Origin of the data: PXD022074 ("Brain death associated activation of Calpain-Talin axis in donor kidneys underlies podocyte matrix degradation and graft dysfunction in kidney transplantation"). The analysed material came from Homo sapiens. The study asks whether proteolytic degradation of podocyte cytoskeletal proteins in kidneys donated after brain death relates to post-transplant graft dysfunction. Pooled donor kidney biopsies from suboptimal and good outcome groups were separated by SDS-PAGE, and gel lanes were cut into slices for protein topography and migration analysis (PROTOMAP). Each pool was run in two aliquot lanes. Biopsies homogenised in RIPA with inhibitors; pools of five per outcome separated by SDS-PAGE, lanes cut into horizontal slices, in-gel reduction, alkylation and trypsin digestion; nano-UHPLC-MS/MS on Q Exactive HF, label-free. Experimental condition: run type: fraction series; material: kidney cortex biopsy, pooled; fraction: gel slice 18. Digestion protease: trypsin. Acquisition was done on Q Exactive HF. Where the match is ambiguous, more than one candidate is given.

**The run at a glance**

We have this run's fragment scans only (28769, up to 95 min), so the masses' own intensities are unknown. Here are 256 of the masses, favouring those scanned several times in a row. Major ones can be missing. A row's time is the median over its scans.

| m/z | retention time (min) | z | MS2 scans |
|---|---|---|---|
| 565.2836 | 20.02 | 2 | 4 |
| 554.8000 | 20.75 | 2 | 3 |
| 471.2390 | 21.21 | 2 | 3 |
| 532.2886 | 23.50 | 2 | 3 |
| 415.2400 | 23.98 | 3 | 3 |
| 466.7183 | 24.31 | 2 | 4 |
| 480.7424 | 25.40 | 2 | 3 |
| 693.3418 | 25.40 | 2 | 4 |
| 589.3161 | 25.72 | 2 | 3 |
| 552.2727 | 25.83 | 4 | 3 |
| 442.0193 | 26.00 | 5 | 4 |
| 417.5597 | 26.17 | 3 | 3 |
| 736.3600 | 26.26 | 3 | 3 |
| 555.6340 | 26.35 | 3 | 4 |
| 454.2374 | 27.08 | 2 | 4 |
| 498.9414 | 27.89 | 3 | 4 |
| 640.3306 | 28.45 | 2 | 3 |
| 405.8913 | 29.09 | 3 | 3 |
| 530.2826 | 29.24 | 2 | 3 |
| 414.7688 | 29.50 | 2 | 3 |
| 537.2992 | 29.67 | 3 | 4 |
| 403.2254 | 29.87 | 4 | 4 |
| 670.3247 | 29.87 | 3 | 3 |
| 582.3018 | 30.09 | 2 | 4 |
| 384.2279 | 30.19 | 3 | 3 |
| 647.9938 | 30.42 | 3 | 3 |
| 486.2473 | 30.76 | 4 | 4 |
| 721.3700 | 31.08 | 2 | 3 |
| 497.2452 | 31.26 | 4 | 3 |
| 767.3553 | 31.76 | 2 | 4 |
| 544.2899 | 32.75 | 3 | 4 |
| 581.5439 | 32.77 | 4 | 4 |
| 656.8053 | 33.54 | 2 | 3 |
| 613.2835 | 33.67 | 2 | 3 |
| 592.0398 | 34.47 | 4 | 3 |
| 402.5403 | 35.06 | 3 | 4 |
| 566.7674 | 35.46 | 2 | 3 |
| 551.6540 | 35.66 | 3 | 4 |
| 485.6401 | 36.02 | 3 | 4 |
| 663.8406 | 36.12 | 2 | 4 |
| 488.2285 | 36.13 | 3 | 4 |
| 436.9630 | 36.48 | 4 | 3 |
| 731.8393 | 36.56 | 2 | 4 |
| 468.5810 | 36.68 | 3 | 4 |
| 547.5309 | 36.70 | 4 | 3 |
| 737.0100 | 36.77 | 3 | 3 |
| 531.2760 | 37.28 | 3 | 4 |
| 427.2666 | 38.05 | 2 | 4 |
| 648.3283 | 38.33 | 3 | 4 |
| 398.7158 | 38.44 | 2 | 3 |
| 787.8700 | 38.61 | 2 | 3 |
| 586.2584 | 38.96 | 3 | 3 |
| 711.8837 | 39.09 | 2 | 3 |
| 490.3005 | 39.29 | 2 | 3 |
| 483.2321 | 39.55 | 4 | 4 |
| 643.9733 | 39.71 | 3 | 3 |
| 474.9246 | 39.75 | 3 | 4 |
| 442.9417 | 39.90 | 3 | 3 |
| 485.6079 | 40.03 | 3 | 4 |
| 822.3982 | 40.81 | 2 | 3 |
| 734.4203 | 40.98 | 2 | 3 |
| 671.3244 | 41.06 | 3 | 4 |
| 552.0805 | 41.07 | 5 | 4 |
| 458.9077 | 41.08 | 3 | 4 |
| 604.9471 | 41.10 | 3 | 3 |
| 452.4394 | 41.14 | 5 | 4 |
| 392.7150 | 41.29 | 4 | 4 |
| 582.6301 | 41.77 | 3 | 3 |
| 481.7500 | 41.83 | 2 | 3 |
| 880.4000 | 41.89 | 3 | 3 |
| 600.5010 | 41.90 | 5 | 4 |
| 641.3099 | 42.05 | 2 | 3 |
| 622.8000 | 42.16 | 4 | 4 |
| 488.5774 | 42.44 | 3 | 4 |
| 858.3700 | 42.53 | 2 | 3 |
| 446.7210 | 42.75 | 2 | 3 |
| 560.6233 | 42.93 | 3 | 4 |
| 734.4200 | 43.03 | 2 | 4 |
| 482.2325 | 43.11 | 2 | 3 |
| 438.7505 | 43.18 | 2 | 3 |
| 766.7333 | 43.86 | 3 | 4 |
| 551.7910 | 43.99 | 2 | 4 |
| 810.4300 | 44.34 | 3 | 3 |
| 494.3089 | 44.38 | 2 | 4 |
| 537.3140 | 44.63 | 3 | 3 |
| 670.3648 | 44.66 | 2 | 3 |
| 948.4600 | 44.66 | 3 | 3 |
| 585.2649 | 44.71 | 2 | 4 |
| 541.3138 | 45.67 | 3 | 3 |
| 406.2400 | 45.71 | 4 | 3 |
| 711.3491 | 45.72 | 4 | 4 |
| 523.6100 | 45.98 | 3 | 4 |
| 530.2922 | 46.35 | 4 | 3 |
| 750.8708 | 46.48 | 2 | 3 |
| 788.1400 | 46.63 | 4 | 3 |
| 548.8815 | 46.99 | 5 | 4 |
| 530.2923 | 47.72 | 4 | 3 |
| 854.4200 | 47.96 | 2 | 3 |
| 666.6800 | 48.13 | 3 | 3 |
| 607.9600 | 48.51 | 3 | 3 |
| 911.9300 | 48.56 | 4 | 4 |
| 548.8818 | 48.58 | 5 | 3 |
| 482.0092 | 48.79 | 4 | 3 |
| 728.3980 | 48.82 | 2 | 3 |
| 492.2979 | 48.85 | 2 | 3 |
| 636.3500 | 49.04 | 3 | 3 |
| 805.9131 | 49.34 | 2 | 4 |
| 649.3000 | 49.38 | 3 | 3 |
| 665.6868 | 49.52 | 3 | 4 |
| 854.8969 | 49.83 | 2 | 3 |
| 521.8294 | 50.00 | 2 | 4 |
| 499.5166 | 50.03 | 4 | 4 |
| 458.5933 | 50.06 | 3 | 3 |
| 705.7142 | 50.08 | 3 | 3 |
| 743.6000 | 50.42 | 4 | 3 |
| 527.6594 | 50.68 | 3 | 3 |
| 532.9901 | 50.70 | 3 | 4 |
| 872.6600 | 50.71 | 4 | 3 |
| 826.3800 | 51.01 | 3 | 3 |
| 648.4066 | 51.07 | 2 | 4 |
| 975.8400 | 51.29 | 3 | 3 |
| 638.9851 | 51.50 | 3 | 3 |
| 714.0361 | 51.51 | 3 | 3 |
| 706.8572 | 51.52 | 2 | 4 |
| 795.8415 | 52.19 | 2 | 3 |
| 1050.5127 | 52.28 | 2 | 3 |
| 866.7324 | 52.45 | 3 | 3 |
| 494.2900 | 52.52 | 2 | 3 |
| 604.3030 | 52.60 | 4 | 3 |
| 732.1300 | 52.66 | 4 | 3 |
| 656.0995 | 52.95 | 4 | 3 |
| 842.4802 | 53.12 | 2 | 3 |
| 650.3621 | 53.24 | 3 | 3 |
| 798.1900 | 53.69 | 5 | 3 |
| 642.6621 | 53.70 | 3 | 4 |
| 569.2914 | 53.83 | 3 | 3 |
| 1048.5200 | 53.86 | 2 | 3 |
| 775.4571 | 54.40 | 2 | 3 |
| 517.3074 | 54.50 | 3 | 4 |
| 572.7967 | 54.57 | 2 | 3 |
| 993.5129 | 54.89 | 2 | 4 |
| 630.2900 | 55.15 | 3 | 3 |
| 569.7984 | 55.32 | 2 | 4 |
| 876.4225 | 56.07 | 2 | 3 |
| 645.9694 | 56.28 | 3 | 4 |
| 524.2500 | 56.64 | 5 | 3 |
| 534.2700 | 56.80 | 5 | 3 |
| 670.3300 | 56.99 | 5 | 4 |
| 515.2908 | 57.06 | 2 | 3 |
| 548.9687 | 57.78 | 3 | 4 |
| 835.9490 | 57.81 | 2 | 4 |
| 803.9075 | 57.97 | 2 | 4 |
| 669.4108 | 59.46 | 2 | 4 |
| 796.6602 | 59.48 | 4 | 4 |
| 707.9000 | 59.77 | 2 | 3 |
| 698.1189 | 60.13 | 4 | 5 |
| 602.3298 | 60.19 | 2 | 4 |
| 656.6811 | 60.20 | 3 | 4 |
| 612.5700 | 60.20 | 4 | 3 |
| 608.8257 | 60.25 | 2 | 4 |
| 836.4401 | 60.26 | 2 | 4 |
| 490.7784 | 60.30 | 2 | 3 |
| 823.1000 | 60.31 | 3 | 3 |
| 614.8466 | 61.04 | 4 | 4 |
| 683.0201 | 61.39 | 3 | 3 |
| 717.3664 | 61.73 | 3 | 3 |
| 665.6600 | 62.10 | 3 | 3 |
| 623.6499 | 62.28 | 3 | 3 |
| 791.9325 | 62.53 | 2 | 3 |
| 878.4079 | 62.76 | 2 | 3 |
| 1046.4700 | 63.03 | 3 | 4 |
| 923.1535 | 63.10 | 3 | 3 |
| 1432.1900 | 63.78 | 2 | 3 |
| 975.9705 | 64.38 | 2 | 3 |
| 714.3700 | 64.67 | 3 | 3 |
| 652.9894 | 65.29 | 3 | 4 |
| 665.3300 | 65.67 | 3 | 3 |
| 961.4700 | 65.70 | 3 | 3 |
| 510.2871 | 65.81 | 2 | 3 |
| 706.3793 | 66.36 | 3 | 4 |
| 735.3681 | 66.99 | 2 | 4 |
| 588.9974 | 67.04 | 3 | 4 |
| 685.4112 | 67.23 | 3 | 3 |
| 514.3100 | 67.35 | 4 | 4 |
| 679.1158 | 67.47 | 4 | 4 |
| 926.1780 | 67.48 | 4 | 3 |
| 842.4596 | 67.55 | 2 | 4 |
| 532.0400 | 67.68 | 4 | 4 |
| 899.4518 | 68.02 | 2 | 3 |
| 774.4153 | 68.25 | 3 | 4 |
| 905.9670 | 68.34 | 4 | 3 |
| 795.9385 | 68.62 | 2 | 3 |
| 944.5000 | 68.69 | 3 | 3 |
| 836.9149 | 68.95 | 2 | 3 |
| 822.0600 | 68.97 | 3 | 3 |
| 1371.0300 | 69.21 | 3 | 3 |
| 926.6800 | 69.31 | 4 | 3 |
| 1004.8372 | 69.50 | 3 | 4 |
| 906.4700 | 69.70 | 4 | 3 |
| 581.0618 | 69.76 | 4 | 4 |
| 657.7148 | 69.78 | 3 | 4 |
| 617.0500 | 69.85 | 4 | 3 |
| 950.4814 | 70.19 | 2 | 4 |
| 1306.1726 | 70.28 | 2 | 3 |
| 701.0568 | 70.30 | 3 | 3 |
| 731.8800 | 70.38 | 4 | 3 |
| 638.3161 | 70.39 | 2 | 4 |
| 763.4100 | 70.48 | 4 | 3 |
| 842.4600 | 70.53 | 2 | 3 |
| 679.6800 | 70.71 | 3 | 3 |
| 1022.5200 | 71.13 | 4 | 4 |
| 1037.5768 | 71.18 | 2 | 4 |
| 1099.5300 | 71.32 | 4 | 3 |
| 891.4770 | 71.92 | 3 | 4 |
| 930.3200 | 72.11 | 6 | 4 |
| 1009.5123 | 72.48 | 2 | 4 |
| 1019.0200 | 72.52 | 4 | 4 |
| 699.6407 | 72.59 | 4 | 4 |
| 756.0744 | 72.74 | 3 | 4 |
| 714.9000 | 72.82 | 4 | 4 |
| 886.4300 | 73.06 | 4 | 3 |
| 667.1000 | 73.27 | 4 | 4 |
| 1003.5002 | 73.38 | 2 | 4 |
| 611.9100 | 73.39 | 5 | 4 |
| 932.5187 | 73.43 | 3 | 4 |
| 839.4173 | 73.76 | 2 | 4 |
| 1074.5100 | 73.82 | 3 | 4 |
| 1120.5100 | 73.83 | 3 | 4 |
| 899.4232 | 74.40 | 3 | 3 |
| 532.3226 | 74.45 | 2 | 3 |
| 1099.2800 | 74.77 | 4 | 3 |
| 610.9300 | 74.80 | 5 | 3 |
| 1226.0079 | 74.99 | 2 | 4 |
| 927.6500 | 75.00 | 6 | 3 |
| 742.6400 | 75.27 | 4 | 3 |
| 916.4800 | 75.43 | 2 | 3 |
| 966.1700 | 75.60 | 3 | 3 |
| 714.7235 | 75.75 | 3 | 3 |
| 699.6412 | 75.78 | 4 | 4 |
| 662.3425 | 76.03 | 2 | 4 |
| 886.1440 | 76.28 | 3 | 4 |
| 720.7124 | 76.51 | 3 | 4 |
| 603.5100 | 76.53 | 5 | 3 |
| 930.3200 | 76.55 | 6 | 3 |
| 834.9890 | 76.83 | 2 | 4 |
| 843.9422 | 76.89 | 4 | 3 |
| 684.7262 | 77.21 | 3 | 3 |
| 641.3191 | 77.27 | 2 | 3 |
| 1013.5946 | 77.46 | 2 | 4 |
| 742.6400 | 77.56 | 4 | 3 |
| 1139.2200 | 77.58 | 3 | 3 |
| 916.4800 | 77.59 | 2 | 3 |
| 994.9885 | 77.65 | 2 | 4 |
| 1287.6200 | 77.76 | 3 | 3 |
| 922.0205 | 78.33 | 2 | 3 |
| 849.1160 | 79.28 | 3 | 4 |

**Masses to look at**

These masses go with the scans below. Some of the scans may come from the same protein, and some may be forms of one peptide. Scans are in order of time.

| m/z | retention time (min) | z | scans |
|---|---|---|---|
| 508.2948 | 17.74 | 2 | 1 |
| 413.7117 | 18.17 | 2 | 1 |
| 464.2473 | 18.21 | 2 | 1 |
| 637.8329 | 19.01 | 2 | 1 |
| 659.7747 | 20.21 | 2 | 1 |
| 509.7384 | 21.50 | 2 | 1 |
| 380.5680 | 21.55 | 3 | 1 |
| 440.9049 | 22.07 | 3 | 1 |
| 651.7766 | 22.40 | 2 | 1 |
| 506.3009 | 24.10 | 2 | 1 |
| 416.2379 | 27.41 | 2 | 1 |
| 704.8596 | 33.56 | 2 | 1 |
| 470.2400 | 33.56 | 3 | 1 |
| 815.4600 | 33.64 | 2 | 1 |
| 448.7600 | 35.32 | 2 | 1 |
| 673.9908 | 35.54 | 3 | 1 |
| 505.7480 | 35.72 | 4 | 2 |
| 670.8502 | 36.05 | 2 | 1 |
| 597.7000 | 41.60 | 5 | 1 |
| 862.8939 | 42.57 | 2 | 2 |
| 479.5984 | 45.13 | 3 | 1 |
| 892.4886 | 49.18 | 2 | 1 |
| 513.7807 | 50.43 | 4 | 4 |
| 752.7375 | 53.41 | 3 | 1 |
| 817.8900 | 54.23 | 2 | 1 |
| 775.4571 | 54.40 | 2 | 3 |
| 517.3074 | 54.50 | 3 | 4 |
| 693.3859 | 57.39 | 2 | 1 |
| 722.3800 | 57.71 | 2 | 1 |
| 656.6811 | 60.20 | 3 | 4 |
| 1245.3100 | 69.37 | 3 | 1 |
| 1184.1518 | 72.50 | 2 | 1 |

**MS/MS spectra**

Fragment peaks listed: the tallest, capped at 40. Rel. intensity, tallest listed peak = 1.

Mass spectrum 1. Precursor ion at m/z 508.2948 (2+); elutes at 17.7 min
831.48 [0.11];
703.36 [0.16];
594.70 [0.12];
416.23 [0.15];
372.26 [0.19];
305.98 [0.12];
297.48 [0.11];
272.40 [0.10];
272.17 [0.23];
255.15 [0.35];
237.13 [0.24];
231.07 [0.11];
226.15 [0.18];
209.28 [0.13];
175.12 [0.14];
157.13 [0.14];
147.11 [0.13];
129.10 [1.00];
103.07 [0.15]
Best candidate: none found

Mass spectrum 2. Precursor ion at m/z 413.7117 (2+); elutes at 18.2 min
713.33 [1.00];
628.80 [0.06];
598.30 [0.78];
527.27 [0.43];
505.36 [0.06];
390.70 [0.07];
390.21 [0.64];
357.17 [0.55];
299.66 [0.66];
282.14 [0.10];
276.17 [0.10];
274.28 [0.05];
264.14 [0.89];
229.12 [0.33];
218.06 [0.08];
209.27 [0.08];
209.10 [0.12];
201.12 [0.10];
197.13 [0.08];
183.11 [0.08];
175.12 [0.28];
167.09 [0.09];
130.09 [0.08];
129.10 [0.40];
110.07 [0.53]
Best candidate: IDAHNTR - confident, 99%
From: Ketohexokinase (KHK, P50053)
Identified fragments: 175.12 y1+; 276.17 y2+; 390.21 y3+; 527.27 y4+; 264.14 y4++; 598.30 y5+; 299.66 y5++; 713.33 y6+; 357.17 y6++; 229.12 b2+; 201.12 a2+; 209.10 int(AH); 110.07 immonium H

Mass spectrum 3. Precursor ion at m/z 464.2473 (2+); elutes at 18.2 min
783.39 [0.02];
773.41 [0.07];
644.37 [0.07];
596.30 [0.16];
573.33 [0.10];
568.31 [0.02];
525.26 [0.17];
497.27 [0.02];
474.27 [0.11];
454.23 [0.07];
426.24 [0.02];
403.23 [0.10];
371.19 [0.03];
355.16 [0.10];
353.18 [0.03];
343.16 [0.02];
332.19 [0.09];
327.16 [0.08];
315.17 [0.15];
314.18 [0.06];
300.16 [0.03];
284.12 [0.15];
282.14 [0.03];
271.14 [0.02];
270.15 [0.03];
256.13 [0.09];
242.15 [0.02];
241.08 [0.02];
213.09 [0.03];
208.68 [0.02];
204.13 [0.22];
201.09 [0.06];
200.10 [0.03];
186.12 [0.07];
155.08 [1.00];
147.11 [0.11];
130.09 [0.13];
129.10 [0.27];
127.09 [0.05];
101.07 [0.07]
Best candidate: [Formyl]-ASPVAAQAGK - tentative, 50% or [Formyl]-ASPVAAAQGK - doubtful, 35% or other - doubtful, 15%
From: Succinate--CoA ligase [GDP-forming] subunit beta, mitochondrial (SUCLG2, Q96I99), if the peptide is right
Identified fragments (first sequence): 147.11 y1+; 204.13 y2+; 403.23 y4+; 474.27 y5+; 644.37 y7+; 284.12 b3+; 454.23 b5+; 525.26 b6+; 129.10 y1-H2O+; 130.09 y1-NH3+; 186.12 y2-H2O+; 256.13 a3+; 426.24 a5+; 497.27 a6+; 242.15 int(VAA); 271.14 int(AAQ); 101.07 immonium Q

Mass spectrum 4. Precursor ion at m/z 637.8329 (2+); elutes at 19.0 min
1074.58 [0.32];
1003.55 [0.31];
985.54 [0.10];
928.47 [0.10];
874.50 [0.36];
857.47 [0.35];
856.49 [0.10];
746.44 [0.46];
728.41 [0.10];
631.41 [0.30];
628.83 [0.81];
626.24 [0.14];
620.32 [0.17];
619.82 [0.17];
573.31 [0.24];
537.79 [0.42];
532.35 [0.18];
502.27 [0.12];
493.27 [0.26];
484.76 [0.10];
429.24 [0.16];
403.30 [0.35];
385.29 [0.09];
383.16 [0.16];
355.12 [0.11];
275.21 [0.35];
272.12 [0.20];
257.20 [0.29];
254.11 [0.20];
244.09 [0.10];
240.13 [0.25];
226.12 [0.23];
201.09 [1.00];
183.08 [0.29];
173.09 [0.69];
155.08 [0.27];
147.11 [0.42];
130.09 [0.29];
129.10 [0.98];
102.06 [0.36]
Best candidate: EAAEQDVEKKK - confident, 99%
From: Large ribosomal subunit protein eL13 (RPL13, P26373)
Identified fragments: 147.11 y1+; 275.21 y2+; 403.30 y3+; 532.35 y4+; 631.41 y5+; 746.44 y6+; 874.50 y7+; 1003.55 y8+; 502.27 y8++; 1074.58 y9+; 537.79 y9++; 573.31 y10++; 201.09 b2+; 272.12 b3+; 129.10 y1-H2O+; 130.09 y1-NH3+; 257.20 y2-H2O+; 385.29 y3-H2O+; 856.49 y7-H2O+; 857.47 y7-NH3+; 429.24 y7-NH3++; 985.54 y8-H2O+; 493.27 y8-H2O++; 183.08 b2-H2O+; 254.11 b3-H2O+; 383.16 b4-H2O+; 626.24 b6-H2O+; 102.06 a1+; 173.09 a2+; 628.83 parent-H2O++; 244.09 int(QD)

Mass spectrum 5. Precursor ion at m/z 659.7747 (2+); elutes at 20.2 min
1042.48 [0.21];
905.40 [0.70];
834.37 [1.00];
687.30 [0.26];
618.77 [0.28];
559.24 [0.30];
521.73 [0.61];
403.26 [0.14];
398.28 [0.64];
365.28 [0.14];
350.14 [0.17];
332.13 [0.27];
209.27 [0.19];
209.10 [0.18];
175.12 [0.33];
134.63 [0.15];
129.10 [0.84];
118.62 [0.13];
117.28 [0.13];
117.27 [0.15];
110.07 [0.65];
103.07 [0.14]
Best candidate: EM[Oxidation]HAFQC[Carbamidomethyl]SHR - confident, 99%
From: Phenazine biosynthesis-like domain-containing protein (PBLD, P30039)
Identified fragments: 175.12 y1+; 559.24 y4+; 687.30 y5+; 834.37 y6+; 905.40 y7+; 521.73 y8++; 350.14 b3-CH4SO+; 209.10 int(HA); 110.07 immonium H

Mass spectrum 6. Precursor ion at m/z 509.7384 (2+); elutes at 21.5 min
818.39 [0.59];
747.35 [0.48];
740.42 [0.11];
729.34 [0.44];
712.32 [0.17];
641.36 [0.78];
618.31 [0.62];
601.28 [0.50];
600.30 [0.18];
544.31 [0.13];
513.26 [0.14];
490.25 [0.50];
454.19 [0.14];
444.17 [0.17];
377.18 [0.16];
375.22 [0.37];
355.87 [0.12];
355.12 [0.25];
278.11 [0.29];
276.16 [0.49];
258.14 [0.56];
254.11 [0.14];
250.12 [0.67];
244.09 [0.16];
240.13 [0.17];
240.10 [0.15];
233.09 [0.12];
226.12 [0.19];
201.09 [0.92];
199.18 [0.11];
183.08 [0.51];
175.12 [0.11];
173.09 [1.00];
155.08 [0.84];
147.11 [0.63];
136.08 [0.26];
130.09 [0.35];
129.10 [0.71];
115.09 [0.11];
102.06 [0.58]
Against scan 4, this peptide measures about 256.19 Da lighter. Shared peaks include that scan's b2+ and y1+. Moved by the same mass: scan 4's y4+ to 276.16 (y2+ here), y5+ to 375.22 (y3+ here), y6+ to 490.25 (y4+ here), y7+ to 618.31 (y5+ here), y8+ to 747.35 (y6+ here).
Best candidate: EAAEQDVEK - confident, 99%
From: Large ribosomal subunit protein eL13 (RPL13, P26373)
Identified fragments: 147.11 y1+; 276.16 y2+; 375.22 y3+; 490.25 y4+; 618.31 y5+; 747.35 y6+; 818.39 y7+; 201.09 b2+; 129.10 y1-H2O+; 130.09 y1-NH3+; 258.14 y2-H2O+; 600.30 y5-H2O+; 601.28 y5-NH3+; 729.34 y6-H2O+; 183.08 b2-H2O+; 254.11 b3-H2O+; 102.06 a1+; 173.09 a2+; 244.09 int(QD); 444.17 int(AEQD)

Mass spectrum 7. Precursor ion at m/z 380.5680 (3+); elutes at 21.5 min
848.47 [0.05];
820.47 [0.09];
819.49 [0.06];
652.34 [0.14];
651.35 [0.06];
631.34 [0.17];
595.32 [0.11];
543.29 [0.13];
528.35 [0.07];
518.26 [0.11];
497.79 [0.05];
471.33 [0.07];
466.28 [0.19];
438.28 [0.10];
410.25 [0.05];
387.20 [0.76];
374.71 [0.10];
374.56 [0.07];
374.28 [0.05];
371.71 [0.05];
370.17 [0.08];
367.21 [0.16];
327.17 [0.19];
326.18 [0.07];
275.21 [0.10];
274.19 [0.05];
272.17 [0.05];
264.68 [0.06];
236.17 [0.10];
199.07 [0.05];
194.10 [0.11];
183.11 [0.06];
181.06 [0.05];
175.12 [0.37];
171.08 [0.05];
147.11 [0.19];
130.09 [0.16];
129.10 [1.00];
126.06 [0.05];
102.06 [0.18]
Best candidate: QVRVEGPVKK - confident, 99%
From: Pyridoxine-5'-phosphate oxidase (PNPO, Q9NVS9)
Identified fragments: 147.11 y1+; 275.21 y2+; 374.28 y3+; 471.33 y4+; 236.17 y4++; 528.35 y5+; 264.68 y5++; 129.10 y1-H2O+; 130.09 y1-NH3+; 367.21 b3-NH3+; 466.28 b4-NH3+; 595.32 b5-NH3+; 651.35 b6-H2O+; 652.34 b6-NH3+; 326.18 b6-H2O++; 374.71 b7-H2O++; 848.47 b8-NH3+; 374.56 parent-H2O+++; 102.06 immonium E

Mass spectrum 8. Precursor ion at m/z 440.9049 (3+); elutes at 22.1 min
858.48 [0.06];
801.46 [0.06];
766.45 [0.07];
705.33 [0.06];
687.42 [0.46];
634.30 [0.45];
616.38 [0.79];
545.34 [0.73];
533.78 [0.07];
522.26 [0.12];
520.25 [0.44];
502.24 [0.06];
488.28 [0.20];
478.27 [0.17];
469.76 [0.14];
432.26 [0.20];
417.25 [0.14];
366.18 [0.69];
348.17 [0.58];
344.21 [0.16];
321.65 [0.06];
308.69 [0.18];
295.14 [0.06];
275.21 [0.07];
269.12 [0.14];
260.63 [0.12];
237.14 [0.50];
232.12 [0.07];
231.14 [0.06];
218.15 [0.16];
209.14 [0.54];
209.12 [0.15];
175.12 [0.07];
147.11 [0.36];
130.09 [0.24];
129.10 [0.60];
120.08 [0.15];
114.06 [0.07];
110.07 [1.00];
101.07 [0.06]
Best candidate: HVEPGNAAIREK - confident, 99%
From: Hydroxyacylglutathione hydrolase, mitochondrial (HAGH, Q16775)
Identified fragments: 147.11 y1+; 432.26 y3+; 545.34 y4+; 616.38 y5+; 308.69 y5++; 687.42 y6+; 344.21 y6++; 801.46 y7+; 858.48 y8+; 478.27 y9++; 237.14 b2+; 366.18 b3+; 232.12 b4++; 520.25 b5+; 260.63 b5++; 634.30 b6+; 705.33 b7+; 129.10 y1-H2O+; 130.09 y1-NH3+; 469.76 y9-NH3++; 533.78 y10-H2O++; 348.17 b3-H2O+; 502.24 b5-H2O+; 209.14 a2+; 269.12 int(PGN); 110.07 immonium H

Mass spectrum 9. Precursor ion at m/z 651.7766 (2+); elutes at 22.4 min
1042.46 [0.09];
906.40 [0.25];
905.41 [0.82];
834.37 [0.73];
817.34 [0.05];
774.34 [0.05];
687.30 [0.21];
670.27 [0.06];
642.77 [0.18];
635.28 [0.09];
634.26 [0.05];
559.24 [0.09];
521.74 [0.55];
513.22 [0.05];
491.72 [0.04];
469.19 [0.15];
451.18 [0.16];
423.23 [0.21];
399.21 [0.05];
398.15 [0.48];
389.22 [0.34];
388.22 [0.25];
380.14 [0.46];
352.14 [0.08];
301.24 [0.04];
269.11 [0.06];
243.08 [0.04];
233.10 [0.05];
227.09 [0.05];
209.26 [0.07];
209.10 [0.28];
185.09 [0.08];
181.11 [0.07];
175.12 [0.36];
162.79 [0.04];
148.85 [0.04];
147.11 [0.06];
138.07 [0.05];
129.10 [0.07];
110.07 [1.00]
Relative to scan 5, the neutral mass is about 16.00 Da lighter. Shared peaks include scan 5's y1+, y4+, y5+, y6+, y7+ and y8++.
Best candidate: EMHAFQC[Carbamidomethyl]SHR - confident, 99%
From: Phenazine biosynthesis-like domain-containing protein (PBLD, P30039)
Identified fragments: 175.12 y1+; 399.21 y3+; 559.24 y4+; 687.30 y5+; 834.37 y6+; 905.41 y7+; 1042.46 y8+; 521.74 y8++; 398.15 b3+; 469.19 b4+; 670.27 y5-NH3+; 817.34 y6-NH3+; 513.22 y8-NH3++; 243.08 b2-H2O+; 380.14 b3-H2O+; 451.18 b4-H2O+; 233.10 a2+; 642.77 parent-H2O++; 181.11 int(HA-CO); 209.10 int(HA); 269.11 int(MH); 110.07 immonium H

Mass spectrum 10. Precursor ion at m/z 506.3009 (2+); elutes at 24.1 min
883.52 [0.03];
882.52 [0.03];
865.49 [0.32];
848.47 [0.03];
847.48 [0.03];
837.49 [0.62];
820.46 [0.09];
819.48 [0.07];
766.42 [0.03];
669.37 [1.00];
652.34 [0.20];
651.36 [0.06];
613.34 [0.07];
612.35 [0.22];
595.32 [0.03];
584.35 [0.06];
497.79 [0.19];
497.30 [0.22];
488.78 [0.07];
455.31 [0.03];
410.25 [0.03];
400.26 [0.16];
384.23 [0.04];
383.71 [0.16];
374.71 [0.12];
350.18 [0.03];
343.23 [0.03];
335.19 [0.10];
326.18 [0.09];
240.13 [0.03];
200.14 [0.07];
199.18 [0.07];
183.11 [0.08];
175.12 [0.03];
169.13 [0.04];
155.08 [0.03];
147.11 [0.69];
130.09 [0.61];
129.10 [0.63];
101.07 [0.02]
Against scan 7, the neutral mass is about 128.09 Da lighter. Recurring here: scan 7's y1+. Shifted by that mass: that scan's y4+ to 343.23 (y3+ here), y5+ to 400.26 (y4+ here).
Best candidate: QVRVEGPVK - confident, 99%
From: Pyridoxine-5'-phosphate oxidase (PNPO, Q9NVS9)
Identified fragments: 147.11 y1+; 343.23 y3+; 400.26 y4+; 612.35 b5+; 669.37 b6+; 335.19 b6++; 766.42 b7+; 383.71 b7++; 865.49 b8+; 129.10 y1-H2O+; 130.09 y1-NH3+; 595.32 b5-NH3+; 651.36 b6-H2O+; 652.34 b6-NH3+; 326.18 b6-H2O++; 374.71 b7-H2O++; 847.48 b8-H2O+; 848.47 b8-NH3+; 101.07 a1+; 200.14 a2+; 584.35 a5+; 837.49 a8+; 497.30 parent-H2O++; 497.79 parent-NH3++; 155.08 int(GP)

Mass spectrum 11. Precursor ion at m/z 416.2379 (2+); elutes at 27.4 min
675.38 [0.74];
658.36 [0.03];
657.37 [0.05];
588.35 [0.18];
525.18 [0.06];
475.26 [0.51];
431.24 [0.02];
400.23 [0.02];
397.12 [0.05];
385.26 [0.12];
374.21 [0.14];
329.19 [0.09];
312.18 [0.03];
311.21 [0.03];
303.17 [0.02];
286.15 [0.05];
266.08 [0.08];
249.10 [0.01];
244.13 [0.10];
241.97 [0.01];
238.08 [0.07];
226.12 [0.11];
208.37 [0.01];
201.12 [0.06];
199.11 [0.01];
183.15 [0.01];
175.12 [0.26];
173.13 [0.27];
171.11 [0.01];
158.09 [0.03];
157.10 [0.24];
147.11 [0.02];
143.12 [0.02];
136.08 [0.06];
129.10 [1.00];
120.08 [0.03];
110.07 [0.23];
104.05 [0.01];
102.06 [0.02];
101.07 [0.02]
Best candidate: GVSLTAQR - confident, 99%
From: Kidney mitochondrial carrier protein 1 (SLC25A30, Q5SVS4)
Identified fragments: 175.12 y1+; 303.17 y2+; 374.21 y3+; 475.26 y4+; 588.35 y5+; 675.38 y6+; 157.10 b2+; 244.13 b3+; 158.09 y1-NH3+; 286.15 y2-NH3+; 329.19 y6-H2O++; 226.12 b3-H2O+; 129.10 a2+; 173.13 int(SL-CO); 201.12 int(SL); 101.07 immonium Q

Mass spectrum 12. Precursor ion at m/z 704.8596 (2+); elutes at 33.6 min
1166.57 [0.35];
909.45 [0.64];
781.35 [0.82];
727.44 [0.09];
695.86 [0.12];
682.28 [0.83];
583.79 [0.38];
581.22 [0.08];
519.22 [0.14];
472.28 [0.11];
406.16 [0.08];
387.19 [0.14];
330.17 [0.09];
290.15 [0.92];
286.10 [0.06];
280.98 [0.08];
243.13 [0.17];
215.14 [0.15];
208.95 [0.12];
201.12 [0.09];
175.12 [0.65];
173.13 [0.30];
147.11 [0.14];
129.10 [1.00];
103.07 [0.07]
Best candidate: LESGLKVYGGDDR - confident, 99%
From: Hydroxyacylglutathione hydrolase, mitochondrial (HAGH, Q16775)
Identified fragments: 175.12 y1+; 290.15 y2+; 519.22 y5+; 682.28 y6+; 781.35 y7+; 909.45 y8+; 1166.57 y11+; 583.79 y11++; 243.13 b2+; 330.17 b3+; 387.19 b4+; 727.44 b7+; 215.14 a2+; 695.86 parent-H2O++

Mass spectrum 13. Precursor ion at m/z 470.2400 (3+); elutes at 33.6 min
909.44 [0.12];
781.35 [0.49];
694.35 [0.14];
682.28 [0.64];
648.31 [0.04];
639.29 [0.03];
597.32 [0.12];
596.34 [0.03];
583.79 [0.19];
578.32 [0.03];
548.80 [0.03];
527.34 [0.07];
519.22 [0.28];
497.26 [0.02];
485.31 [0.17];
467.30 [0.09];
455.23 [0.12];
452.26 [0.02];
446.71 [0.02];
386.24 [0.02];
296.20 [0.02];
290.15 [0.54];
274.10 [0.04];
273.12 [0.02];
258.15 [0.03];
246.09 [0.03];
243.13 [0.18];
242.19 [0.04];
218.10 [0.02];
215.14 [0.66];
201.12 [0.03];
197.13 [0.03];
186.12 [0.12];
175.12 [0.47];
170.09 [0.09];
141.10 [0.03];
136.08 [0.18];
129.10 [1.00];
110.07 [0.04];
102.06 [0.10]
The same neutral mass as scan 12, in a different charge state and at about the same time. The peaks in common include scan 12's b2+, y1+, y2+, y5+, y6+, y7+, y8+ and y11++.
Best candidate: LESGLKVYGGDDR - confident, 99%
From: Hydroxyacylglutathione hydrolase, mitochondrial (HAGH, Q16775)
Identified fragments: 175.12 y1+; 290.15 y2+; 519.22 y5+; 682.28 y6+; 781.35 y7+; 909.44 y8+; 455.23 y8++; 583.79 y11++; 648.31 y12++; 243.13 b2+; 273.12 y2-NH3+; 446.71 y8-NH3++; 215.14 a2+; 242.19 int(LK); 258.15 int(SGL); 274.10 int(ESG); 386.24 int(SGLK); 102.06 immonium E; 136.08 immonium Y

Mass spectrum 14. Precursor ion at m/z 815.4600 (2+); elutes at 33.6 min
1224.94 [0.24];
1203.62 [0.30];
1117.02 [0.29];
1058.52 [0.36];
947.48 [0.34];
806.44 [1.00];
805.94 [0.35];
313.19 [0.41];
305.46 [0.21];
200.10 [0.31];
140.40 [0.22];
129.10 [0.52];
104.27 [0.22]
Best candidate: QALLKQGQDNLSSVK isolated at M+1 - fairly confident, 90%
From: Endoplasmic reticulum resident protein 29 (ERP29, P30040)
Identified fragments: 947.48 y9+; 1203.62 y11+; 200.10 b2+; 313.19 b3+; 129.10 y1-H2O+; 1058.52 y10-NH3+; 805.94 parent-H2O++; 806.44 parent-NH3++

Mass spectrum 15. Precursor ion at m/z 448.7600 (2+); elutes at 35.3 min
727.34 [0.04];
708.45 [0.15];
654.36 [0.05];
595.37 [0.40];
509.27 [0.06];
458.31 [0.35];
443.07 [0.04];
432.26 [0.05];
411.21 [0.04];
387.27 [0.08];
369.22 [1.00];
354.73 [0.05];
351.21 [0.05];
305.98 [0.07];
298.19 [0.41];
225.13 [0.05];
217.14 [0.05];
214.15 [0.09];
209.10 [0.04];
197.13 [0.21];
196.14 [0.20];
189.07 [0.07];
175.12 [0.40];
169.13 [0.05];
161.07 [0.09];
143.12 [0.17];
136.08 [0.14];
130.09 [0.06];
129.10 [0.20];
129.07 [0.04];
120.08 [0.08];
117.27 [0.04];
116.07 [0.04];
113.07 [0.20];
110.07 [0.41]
Best candidate: GMLHALVR - confident, 99%
From: Kidney mitochondrial carrier protein 1 (SLC25A30, Q5SVS4)
Identified fragments: 175.12 y1+; 387.27 y3+; 458.31 y4+; 595.37 y5+; 298.19 y5++; 708.45 y6+; 354.73 y6++; 189.07 b2+; 161.07 a2+; 209.10 int(HA); 110.07 immonium H

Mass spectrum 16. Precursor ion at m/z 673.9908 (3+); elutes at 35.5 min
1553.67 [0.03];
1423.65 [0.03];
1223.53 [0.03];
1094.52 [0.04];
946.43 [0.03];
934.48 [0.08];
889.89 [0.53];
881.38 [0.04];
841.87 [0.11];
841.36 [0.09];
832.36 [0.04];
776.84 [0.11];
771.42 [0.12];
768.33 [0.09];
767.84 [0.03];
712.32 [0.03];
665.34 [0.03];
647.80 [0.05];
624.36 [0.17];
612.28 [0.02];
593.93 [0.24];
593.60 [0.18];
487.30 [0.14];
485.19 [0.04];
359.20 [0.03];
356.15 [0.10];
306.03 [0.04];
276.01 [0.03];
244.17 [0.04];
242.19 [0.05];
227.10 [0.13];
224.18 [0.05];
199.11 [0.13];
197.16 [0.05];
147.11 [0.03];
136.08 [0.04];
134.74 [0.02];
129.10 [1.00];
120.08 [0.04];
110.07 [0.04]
Best candidate: KLPEEEAEC[Carbamidomethyl]YFHSRPK - confident, 99%
From: Pyridoxine-5'-phosphate oxidase (PNPO, Q9NVS9)
Identified fragments: 147.11 y1+; 244.17 y2+; 487.30 y4+; 624.36 y5+; 771.42 y6+; 934.48 y7+; 1094.52 y8+; 612.28 y9++; 647.80 y10++; 1423.65 y11+; 712.32 y11++; 776.84 y12++; 841.36 y13++; 889.89 y14++; 593.60 y14+++; 946.43 y15++; 242.19 b2+; 129.10 y1-H2O+; 767.84 y12-H2O++; 768.33 y12-NH3++; 832.36 y13-H2O++; 881.38 y14-NH3++; 224.18 b2-H2O+; 199.11 int(PE-CO); 227.10 int(PE); 356.15 int(PEE); 485.19 int(PEEE); 110.07 immonium H; 120.08 immonium F; 136.08 immonium Y; 593.93 y14+++ iso1; 841.87 y13++ iso1

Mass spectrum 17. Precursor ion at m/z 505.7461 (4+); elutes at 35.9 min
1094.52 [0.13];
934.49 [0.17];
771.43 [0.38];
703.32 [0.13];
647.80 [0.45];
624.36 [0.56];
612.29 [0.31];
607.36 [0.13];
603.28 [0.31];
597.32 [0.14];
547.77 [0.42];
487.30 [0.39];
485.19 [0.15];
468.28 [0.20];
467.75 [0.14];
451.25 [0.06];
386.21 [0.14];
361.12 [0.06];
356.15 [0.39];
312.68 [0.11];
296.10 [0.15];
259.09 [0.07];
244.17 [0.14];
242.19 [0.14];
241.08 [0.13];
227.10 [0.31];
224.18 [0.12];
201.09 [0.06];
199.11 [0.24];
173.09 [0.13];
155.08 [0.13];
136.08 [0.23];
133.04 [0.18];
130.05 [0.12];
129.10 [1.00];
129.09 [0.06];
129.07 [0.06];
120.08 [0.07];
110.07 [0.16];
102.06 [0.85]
Same neutral mass as scan 16, in a different charge state and at about the same time. The peaks in common include scan 16's y2+, y4+, y5+, y6+, y7+, y8+, y9++ and y10++.
Best candidate: KLPEEEAEC[Carbamidomethyl]YFHSRPK - confident, 99%
From: Pyridoxine-5'-phosphate oxidase (PNPO, Q9NVS9)
Identified fragments: 244.17 y2+; 487.30 y4+; 624.36 y5+; 312.68 y5++; 771.43 y6+; 386.21 y6++; 934.49 y7+; 467.75 y7++; 1094.52 y8+; 547.77 y8++; 612.29 y9++; 647.80 y10++; 242.19 b2+; 468.28 b4+; 597.32 b5+; 129.10 y1-H2O+; 603.28 y9-H2O++; 703.32 y11-H2O++; 224.18 b2-H2O+; 451.25 b4-NH3+; 173.09 int(EA-CO); 199.11 int(PE-CO); 201.09 int(EA); 227.10 int(PE); 241.08 int(EE-H2O); 259.09 int(EE); 356.15 int(PEE); 361.12 int(AEC[Carbamidomethyl]); 485.19 int(PEEE); 102.06 immonium E; 110.07 immonium H; 120.08 immonium F; 133.04 immonium C(cam); 136.08 immonium Y

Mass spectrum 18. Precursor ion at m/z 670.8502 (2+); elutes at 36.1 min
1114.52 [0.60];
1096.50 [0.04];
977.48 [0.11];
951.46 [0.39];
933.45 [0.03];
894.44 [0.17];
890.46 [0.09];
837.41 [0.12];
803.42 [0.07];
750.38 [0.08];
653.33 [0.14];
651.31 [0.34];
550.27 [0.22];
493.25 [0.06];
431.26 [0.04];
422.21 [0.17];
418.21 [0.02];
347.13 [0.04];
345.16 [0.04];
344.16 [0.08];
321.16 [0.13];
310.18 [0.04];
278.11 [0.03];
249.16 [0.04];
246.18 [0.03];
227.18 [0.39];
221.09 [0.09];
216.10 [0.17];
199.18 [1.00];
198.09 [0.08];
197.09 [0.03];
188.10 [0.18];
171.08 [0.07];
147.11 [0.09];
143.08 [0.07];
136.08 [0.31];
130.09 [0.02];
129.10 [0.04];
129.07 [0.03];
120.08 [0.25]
Best candidate: none found

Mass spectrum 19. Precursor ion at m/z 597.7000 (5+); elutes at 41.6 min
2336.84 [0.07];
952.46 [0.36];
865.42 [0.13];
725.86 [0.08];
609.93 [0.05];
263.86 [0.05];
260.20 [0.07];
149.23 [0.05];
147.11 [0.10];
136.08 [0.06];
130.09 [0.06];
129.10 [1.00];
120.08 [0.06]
Best candidate: KKPC[Carbamidomethyl]ITYGLRGIC[Carbamidomethyl]YFFIEVEC[Carbamidomethyl]SNK isolated at M+2 - tentative, 45% or KKPC[Carbamidomethyl]ITYGLRGIC[Carbamidomethyl]YFFIEVEC[Carbamidomethyl]SN[Deamidated]K isolated at M+1 - doubtful, 15% or other - tentative, 40%
From: Cytosolic non-specific dipeptidase (CNDP2, Q96KP4), if the peptide is right
Identified fragments (first sequence): 147.11 y1+; 129.10 b2++; 130.09 y1-NH3+; 952.46 y15-H2O++; 120.08 immonium F; 136.08 immonium Y

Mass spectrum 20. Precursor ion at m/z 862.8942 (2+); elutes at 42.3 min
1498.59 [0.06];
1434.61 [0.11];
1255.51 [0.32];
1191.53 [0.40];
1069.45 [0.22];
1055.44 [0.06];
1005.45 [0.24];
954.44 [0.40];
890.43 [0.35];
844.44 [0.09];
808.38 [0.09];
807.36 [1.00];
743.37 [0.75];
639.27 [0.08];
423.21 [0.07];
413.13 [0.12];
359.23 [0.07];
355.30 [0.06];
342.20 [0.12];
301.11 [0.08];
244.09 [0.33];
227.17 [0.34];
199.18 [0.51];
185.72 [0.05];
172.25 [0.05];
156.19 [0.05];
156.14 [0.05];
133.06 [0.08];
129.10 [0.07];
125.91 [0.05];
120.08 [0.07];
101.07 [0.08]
Best candidate: ILDQGEDFPASEM[Oxidation]TR - confident, 99%
From: Endoplasmic reticulum resident protein 29 (ERP29, P30040)
Identified fragments: 423.21 y3+; 639.27 y5+; 807.36 y7+; 954.44 y8+; 1069.45 y9+; 1255.51 y11+; 1498.59 y13+; 227.17 b2+; 342.20 b3+; 743.37 y7-CH4SO+; 890.43 y8-CH4SO+; 1005.45 y9-CH4SO+; 1434.61 y13-CH4SO+; 199.18 a2+; 244.09 int(DQ); 301.11 int(DQG); 101.07 immonium Q; 120.08 immonium F

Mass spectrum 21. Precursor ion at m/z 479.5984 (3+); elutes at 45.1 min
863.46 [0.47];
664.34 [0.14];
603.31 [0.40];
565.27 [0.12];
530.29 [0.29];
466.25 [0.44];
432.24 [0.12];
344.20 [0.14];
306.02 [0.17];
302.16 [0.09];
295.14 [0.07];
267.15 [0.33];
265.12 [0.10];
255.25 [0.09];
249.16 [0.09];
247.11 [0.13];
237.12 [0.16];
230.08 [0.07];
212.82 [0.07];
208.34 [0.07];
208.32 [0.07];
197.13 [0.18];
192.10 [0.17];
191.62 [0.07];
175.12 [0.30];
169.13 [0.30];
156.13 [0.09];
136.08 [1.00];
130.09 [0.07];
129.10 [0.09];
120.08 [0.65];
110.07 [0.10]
Best candidate: YTLPVFLHGPHR - confident, 99%
From: Mitochondrial coenzyme A diphosphatase NUDT8 (NUDT8, Q8WV74)
Identified fragments: 175.12 y1+; 466.25 y4+; 603.31 y5+; 302.16 y5++; 863.46 y7+; 432.24 y7++; 530.29 y9++; 265.12 b2+; 247.11 b2-H2O+; 237.12 a2+; 169.13 int(PV-CO); 197.13 int(PV); 344.20 int(PVF); 110.07 immonium H; 120.08 immonium F; 136.08 immonium Y

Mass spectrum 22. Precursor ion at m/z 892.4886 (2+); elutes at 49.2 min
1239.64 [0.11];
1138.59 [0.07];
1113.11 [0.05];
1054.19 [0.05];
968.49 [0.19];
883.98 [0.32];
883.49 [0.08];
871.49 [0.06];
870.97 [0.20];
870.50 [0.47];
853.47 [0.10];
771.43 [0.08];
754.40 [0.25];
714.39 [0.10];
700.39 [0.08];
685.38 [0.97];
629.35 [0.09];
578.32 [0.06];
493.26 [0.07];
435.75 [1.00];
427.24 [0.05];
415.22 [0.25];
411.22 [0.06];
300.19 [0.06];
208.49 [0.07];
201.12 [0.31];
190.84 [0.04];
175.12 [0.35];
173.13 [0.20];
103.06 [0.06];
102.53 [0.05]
Best candidate: SLVDLTAVDVPTRQNR - confident, 99%
From: NADH dehydrogenase [ubiquinone] iron-sulfur protein 3, mitochondrial (NDUFS3, O75489)
Identified fragments: 175.12 y1+; 771.43 y6+; 870.50 y7+; 493.26 y8++; 578.32 y10++; 685.38 y12++; 201.12 b2+; 300.19 b3+; 415.22 b4+; 629.35 b6+; 700.39 b7+; 754.40 y6-NH3+; 853.47 y7-NH3+; 968.49 y8-NH3+; 1138.59 y10-NH3+; 1239.64 y11-NH3+; 173.13 a2+; 883.49 parent-H2O++; 883.98 parent-NH3++

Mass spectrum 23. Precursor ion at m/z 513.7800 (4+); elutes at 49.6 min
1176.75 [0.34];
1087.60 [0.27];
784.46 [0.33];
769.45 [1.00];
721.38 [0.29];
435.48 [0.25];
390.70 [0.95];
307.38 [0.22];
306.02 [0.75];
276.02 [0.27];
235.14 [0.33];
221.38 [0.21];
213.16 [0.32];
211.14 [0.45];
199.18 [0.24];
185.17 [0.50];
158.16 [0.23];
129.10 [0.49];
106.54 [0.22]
Best candidate: no reliable match

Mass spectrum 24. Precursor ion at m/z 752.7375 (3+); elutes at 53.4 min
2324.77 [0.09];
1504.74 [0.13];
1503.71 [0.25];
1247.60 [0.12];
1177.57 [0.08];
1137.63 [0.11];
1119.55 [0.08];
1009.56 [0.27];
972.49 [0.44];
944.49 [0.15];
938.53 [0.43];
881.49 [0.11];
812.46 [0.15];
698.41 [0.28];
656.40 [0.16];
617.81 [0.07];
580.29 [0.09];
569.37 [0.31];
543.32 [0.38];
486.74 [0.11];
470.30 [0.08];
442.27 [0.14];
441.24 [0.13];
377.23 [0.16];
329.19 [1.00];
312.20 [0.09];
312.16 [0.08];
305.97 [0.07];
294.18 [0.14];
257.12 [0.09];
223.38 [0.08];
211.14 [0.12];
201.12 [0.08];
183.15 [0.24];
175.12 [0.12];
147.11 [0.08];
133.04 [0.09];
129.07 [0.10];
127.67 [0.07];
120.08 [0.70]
Best candidate: RISIVENC[Carbamidomethyl]FGAAGQPLTIPGR - confident, 99%
From: Pleckstrin homology domain-containing family F member 2 (PLEKHF2, Q9H8W4)
Identified fragments: 175.12 y1+; 329.19 y3+; 442.27 y4+; 543.32 y5+; 656.40 y6+; 377.23 y7++; 938.53 y9+; 1009.56 y10+; 1137.63 y12+; 470.30 b4+; 569.37 b5+; 698.41 b6+; 812.46 b7+; 972.49 b8+; 486.74 b8++; 1119.55 b9+; 1247.60 b11+; 1503.71 b14+; 312.16 y3-NH3+; 580.29 b10-NH3++; 944.49 a8+; 129.07 int(GA); 183.15 int(PL-CO); 201.12 int(IS); 211.14 int(PL); 257.12 int(AGQ); 120.08 immonium F; 133.04 immonium C(cam)

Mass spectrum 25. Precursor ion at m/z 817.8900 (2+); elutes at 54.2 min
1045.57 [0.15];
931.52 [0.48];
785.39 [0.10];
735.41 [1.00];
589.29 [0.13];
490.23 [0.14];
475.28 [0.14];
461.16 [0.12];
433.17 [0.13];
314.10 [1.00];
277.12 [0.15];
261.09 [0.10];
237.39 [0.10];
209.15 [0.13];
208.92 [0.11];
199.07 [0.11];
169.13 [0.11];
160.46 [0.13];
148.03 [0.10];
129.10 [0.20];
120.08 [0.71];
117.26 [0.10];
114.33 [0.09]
Best candidate: [Delta:H(2)C(2)]-DGDFENPVPYTGAVK - fairly confident, 85% or other - doubtful, 15%
From: Endoplasmic reticulum resident protein 29 (ERP29, P30040)
Identified fragments: 475.28 y5+; 735.41 y7+; 931.52 y9+; 1045.57 y10+; 199.07 b2+; 314.10 b3+; 461.16 b4+; 129.10 y1-H2O+; 433.17 a4+; 277.12 int(FE); 490.23 int(PYTGA); 589.29 int(PYTGAV); 120.08 immonium F

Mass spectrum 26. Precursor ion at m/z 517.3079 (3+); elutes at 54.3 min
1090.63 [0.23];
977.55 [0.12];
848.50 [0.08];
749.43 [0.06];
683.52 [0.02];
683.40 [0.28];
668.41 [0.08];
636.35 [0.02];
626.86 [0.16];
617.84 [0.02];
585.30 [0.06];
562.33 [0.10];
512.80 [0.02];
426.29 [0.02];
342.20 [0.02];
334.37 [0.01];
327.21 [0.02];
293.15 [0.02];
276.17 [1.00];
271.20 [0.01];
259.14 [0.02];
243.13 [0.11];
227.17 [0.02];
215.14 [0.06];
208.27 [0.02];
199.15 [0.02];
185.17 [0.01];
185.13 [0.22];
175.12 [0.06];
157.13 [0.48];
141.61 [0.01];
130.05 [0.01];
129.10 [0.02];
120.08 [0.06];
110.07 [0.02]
Best candidate: ALLEVLGRLPPDTR - confident, 99%
From: Hydroxyacylglutathione hydrolase, mitochondrial (HAGH, Q16775)
Identified fragments: 175.12 y1+; 276.17 y2+; 585.30 y5+; 293.15 y5++; 512.80 y9++; 562.33 y10++; 626.86 y11++; 683.40 y12++; 185.13 b2+; 259.14 y2-NH3+; 157.13 a2+; 215.14 int(LE-CO); 227.17 int(LL); 243.13 int(LE); 327.21 int(LGR); 342.20 int(LEV); 426.29 int(VLGR)

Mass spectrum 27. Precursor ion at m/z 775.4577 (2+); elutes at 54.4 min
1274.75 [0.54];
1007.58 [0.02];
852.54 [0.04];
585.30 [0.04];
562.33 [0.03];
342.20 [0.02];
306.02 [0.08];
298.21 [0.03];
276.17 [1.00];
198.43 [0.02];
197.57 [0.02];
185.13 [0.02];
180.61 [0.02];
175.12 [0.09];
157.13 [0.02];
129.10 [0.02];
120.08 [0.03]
Same neutral mass as scan 26, at another charge and at about the same time. Shared peaks include scan 26's b2+, y1+, y2+, y5+ and y10++.
Best candidate: ALLEVLGRLPPDTR - confident, 99%
From: Hydroxyacylglutathione hydrolase, mitochondrial (HAGH, Q16775)
Identified fragments: 175.12 y1+; 276.17 y2+; 585.30 y5+; 562.33 y10++; 185.13 b2+; 298.21 b3+; 1274.75 b12+; 157.13 a2+; 342.20 int(LEV)

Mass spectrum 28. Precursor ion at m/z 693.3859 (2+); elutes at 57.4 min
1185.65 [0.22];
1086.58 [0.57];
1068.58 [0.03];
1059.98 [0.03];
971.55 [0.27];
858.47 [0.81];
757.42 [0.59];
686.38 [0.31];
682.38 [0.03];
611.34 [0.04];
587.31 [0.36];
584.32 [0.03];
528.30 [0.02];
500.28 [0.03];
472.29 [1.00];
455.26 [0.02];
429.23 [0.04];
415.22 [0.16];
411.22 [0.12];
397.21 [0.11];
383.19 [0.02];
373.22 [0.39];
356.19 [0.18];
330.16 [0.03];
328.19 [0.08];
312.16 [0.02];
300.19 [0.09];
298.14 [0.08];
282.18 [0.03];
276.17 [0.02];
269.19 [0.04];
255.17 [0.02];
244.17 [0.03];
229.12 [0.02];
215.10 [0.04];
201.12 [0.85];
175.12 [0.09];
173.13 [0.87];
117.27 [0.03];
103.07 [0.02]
Relative to scan 22, the neutral mass is about 398.21 Da lighter. Recurring here: scan 22's b2+, b3+, b4+ and y1+. Shifted by that mass: scan 22's y6+ to 373.22 (y3+ here), y7+ to 472.29 (y4+ here).
Best candidate: SLVDLTAVDVPTR - confident, 99%
From: NADH dehydrogenase [ubiquinone] iron-sulfur protein 3, mitochondrial (NDUFS3, O75489)
Identified fragments: 175.12 y1+; 276.17 y2+; 373.22 y3+; 472.29 y4+; 587.31 y5+; 686.38 y6+; 757.42 y7+; 858.47 y8+; 971.55 y9+; 1086.58 y10+; 1185.65 y11+; 201.12 b2+; 300.19 b3+; 415.22 b4+; 528.30 b5+; 356.19 y3-NH3+; 455.26 y4-NH3+; 1068.58 y10-H2O+; 584.32 y11-H2O++; 282.18 b3-H2O+; 397.21 b4-H2O+; 611.34 b6-H2O+; 682.38 b7-H2O+; 173.13 a2+; 215.10 int(VD); 229.12 int(DL); 312.16 int(DVP); 328.19 int(LVD); 330.16 int(DLT); 411.22 int(VDVP); 429.23 int(VDLT)

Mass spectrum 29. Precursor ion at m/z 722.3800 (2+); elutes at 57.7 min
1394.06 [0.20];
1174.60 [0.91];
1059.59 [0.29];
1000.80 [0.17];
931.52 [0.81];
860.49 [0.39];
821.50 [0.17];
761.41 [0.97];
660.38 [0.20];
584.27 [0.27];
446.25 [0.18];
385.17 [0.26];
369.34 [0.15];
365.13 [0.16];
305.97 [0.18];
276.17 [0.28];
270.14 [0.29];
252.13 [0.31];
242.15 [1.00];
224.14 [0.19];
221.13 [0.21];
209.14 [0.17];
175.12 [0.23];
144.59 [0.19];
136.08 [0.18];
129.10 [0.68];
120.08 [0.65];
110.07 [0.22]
Best candidate: [Acetyl]-NIDQAVTAALETR - leaning, 75% or other - doubtful, 25%
From: Glutathione hydrolase 1 proenzyme (GGT1, P19440) (or a close relative), if the peptide is right
Identified fragments: 175.12 y1+; 276.17 y2+; 660.38 y6+; 761.41 y7+; 860.49 y8+; 931.52 y9+; 1059.59 y10+; 1174.60 y11+; 270.14 b2+; 385.17 b3+; 584.27 b5+; 252.13 b2-H2O+; 242.15 a2+

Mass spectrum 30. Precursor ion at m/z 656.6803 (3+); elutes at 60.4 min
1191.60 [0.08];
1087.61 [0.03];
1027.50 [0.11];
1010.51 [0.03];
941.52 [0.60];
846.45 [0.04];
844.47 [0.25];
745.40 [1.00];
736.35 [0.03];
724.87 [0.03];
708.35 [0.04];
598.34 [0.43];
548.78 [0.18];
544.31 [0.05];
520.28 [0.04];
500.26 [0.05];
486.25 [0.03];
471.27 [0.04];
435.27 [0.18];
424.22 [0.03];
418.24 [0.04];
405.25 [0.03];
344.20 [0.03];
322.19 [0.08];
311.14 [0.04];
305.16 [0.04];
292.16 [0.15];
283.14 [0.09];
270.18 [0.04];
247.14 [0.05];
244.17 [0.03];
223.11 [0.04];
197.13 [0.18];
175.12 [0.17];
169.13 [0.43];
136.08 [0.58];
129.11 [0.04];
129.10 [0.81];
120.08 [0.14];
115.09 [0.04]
Best candidate: YKLDKESYPVFYLFR - confident, 98%
From: Endoplasmic reticulum resident protein 29 (ERP29, P30040)
Identified fragments: 175.12 y1+; 322.19 y2+; 435.27 y3+; 598.34 y4+; 745.40 y5+; 844.47 y6+; 941.52 y7+; 471.27 y7++; 292.16 b2+; 405.25 b3+; 520.28 b4+; 1027.50 b8+; 305.16 y2-NH3+; 418.24 y3-NH3+; 169.13 int(PV-CO); 197.13 int(PV); 247.14 int(VF); 283.14 int(FY-CO); 311.14 int(FY); 344.20 int(PVF); 424.22 int(FYL); 486.25 int(LDKE); 120.08 immonium F; 129.11 immonium R; 136.08 immonium Y

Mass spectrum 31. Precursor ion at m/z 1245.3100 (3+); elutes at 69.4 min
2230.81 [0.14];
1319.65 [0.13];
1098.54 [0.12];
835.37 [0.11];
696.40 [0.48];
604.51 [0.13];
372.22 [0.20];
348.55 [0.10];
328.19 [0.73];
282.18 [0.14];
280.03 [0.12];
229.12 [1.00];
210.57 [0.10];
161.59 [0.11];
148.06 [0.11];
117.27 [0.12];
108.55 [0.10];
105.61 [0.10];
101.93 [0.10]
Best candidate: VEVLPALTDNYM[Oxidation]YLVIDDETKEAAIVDPVQPQK isolated at M+1 - tentative, 55% or other - tentative, 45%
From: Hydroxyacylglutathione hydrolase, mitochondrial (HAGH, Q16775), if the peptide is right
Identified fragments: 372.22 y3+; 696.40 y6+; 229.12 b2+; 328.19 b3+; 282.18 int(LPA)

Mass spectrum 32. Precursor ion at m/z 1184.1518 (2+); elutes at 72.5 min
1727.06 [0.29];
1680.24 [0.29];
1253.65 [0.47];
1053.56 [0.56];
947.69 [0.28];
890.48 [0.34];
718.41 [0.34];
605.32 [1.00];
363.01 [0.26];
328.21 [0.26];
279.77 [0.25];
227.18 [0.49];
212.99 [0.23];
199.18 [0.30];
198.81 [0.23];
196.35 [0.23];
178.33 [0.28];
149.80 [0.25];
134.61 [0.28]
Best candidate: IILGGFSQGGALSLYTALTTQQK - fairly confident, 90%
From: Acyl-protein thioesterase 1 (LYPLA1, O75608)
Identified fragments: 605.32 y5+; 718.41 y6+; 890.48 y8+; 1053.56 y9+; 1253.65 y11+; 227.18 b2+; 199.18 a2+

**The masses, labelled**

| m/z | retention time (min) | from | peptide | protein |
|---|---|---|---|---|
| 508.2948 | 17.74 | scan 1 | unknown | - |
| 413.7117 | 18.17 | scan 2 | IDAHNTR | KHK |
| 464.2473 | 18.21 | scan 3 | [Formyl]-ASPVAAQAGK (uncertain) | SUCLG2, if the peptide is right |
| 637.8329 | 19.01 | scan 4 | EAAEQDVEKKK | RPL13 |
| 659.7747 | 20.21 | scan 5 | EM[Oxidation]HAFQC[Carbamidomethyl]SHR | PBLD |
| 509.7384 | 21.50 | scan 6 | EAAEQDVEK | RPL13 |
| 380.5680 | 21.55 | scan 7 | QVRVEGPVKK | PNPO |
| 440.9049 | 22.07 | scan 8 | HVEPGNAAIREK | HAGH |
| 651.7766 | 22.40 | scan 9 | EMHAFQC[Carbamidomethyl]SHR | PBLD |
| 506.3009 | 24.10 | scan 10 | QVRVEGPVK | PNPO |
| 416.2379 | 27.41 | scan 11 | GVSLTAQR | SLC25A30 |
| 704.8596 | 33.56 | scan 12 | LESGLKVYGGDDR | HAGH |
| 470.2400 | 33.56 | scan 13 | LESGLKVYGGDDR | HAGH |
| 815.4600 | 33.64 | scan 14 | QALLKQGQDNLSSVK isolated at M+1 | ERP29 |
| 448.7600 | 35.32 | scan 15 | GMLHALVR | SLC25A30 |
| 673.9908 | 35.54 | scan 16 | KLPEEEAEC[Carbamidomethyl]YFHSRPK | PNPO |
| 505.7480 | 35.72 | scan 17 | KLPEEEAEC[Carbamidomethyl]YFHSRPK | PNPO |
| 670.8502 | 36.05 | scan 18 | unknown | - |
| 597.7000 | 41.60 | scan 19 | KKPC[Carbamidomethyl]ITYGLRGIC[Carbamidomethyl]YFFIEVEC[Carbamidomethyl]SNK isolated at M+2 (only a guess) | CNDP2, if the peptide is right |
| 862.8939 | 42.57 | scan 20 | ILDQGEDFPASEM[Oxidation]TR | ERP29 |
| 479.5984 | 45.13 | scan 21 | YTLPVFLHGPHR | NUDT8 |
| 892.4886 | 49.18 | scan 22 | SLVDLTAVDVPTRQNR | NDUFS3 |
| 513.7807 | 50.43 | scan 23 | unknown | - |
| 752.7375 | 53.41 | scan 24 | RISIVENC[Carbamidomethyl]FGAAGQPLTIPGR | PLEKHF2 |
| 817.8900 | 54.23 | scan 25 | [Delta:H(2)C(2)]-DGDFENPVPYTGAVK | ERP29 |
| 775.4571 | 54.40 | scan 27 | ALLEVLGRLPPDTR | HAGH |
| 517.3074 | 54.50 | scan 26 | ALLEVLGRLPPDTR | HAGH |
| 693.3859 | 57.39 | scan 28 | SLVDLTAVDVPTR | NDUFS3 |
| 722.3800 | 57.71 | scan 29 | [Acetyl]-NIDQAVTAALETR (uncertain) | GGT1 (or a close relative), if the peptide is right |
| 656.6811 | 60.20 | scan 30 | YKLDKESYPVFYLFR | ERP29 |
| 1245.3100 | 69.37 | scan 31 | VEVLPALTDNYM[Oxidation]YLVIDDETKEAAIVDPVQPQK isolated at M+1 (uncertain) | HAGH, if the peptide is right |
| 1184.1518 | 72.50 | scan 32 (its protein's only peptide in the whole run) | IILGGFSQGGALSLYTALTTQQK | LYPLA1 (rests on one peptide) |

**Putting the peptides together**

- Scans 4 and 6: 2 peptides of Large ribosomal subunit protein eL13 (RPL13, P26373). These scans cover residues 201-211 of its 211 residues.
- Scans 7, 10, 16 and 17: 3 peptides of Pyridoxine-5'-phosphate oxidase (PNPO, Q9NVS9). These scans cover residues 139-163 of its 261 residues.
- Scans 8, 12, 13, 26 and 27: 3 peptides of Hydroxyacylglutathione hydrolase, mitochondrial (HAGH, Q16775). These scans cover residues 117-129, 203-216 and 233-244 of its 308 residues. Scan 31 may belong here too.
- Scans 11 and 15: 2 peptides of Kidney mitochondrial carrier protein 1 (SLC25A30, Q5SVS4). These scans cover residues 51-58 and 164-171 of its 291 residues.
- Scans 14, 20, 25 and 30: 4 peptides of Endoplasmic reticulum resident protein 29 (ERP29, P30040). These scans cover residues 108-137, 178-192 and 209-223 of its 261 residues.
- Scans 22 and 28: 2 peptides of NADH dehydrogenase [ubiquinone] iron-sulfur protein 3, mitochondrial (NDUFS3, O75489). These scans cover residues 110-125 of its 264 residues.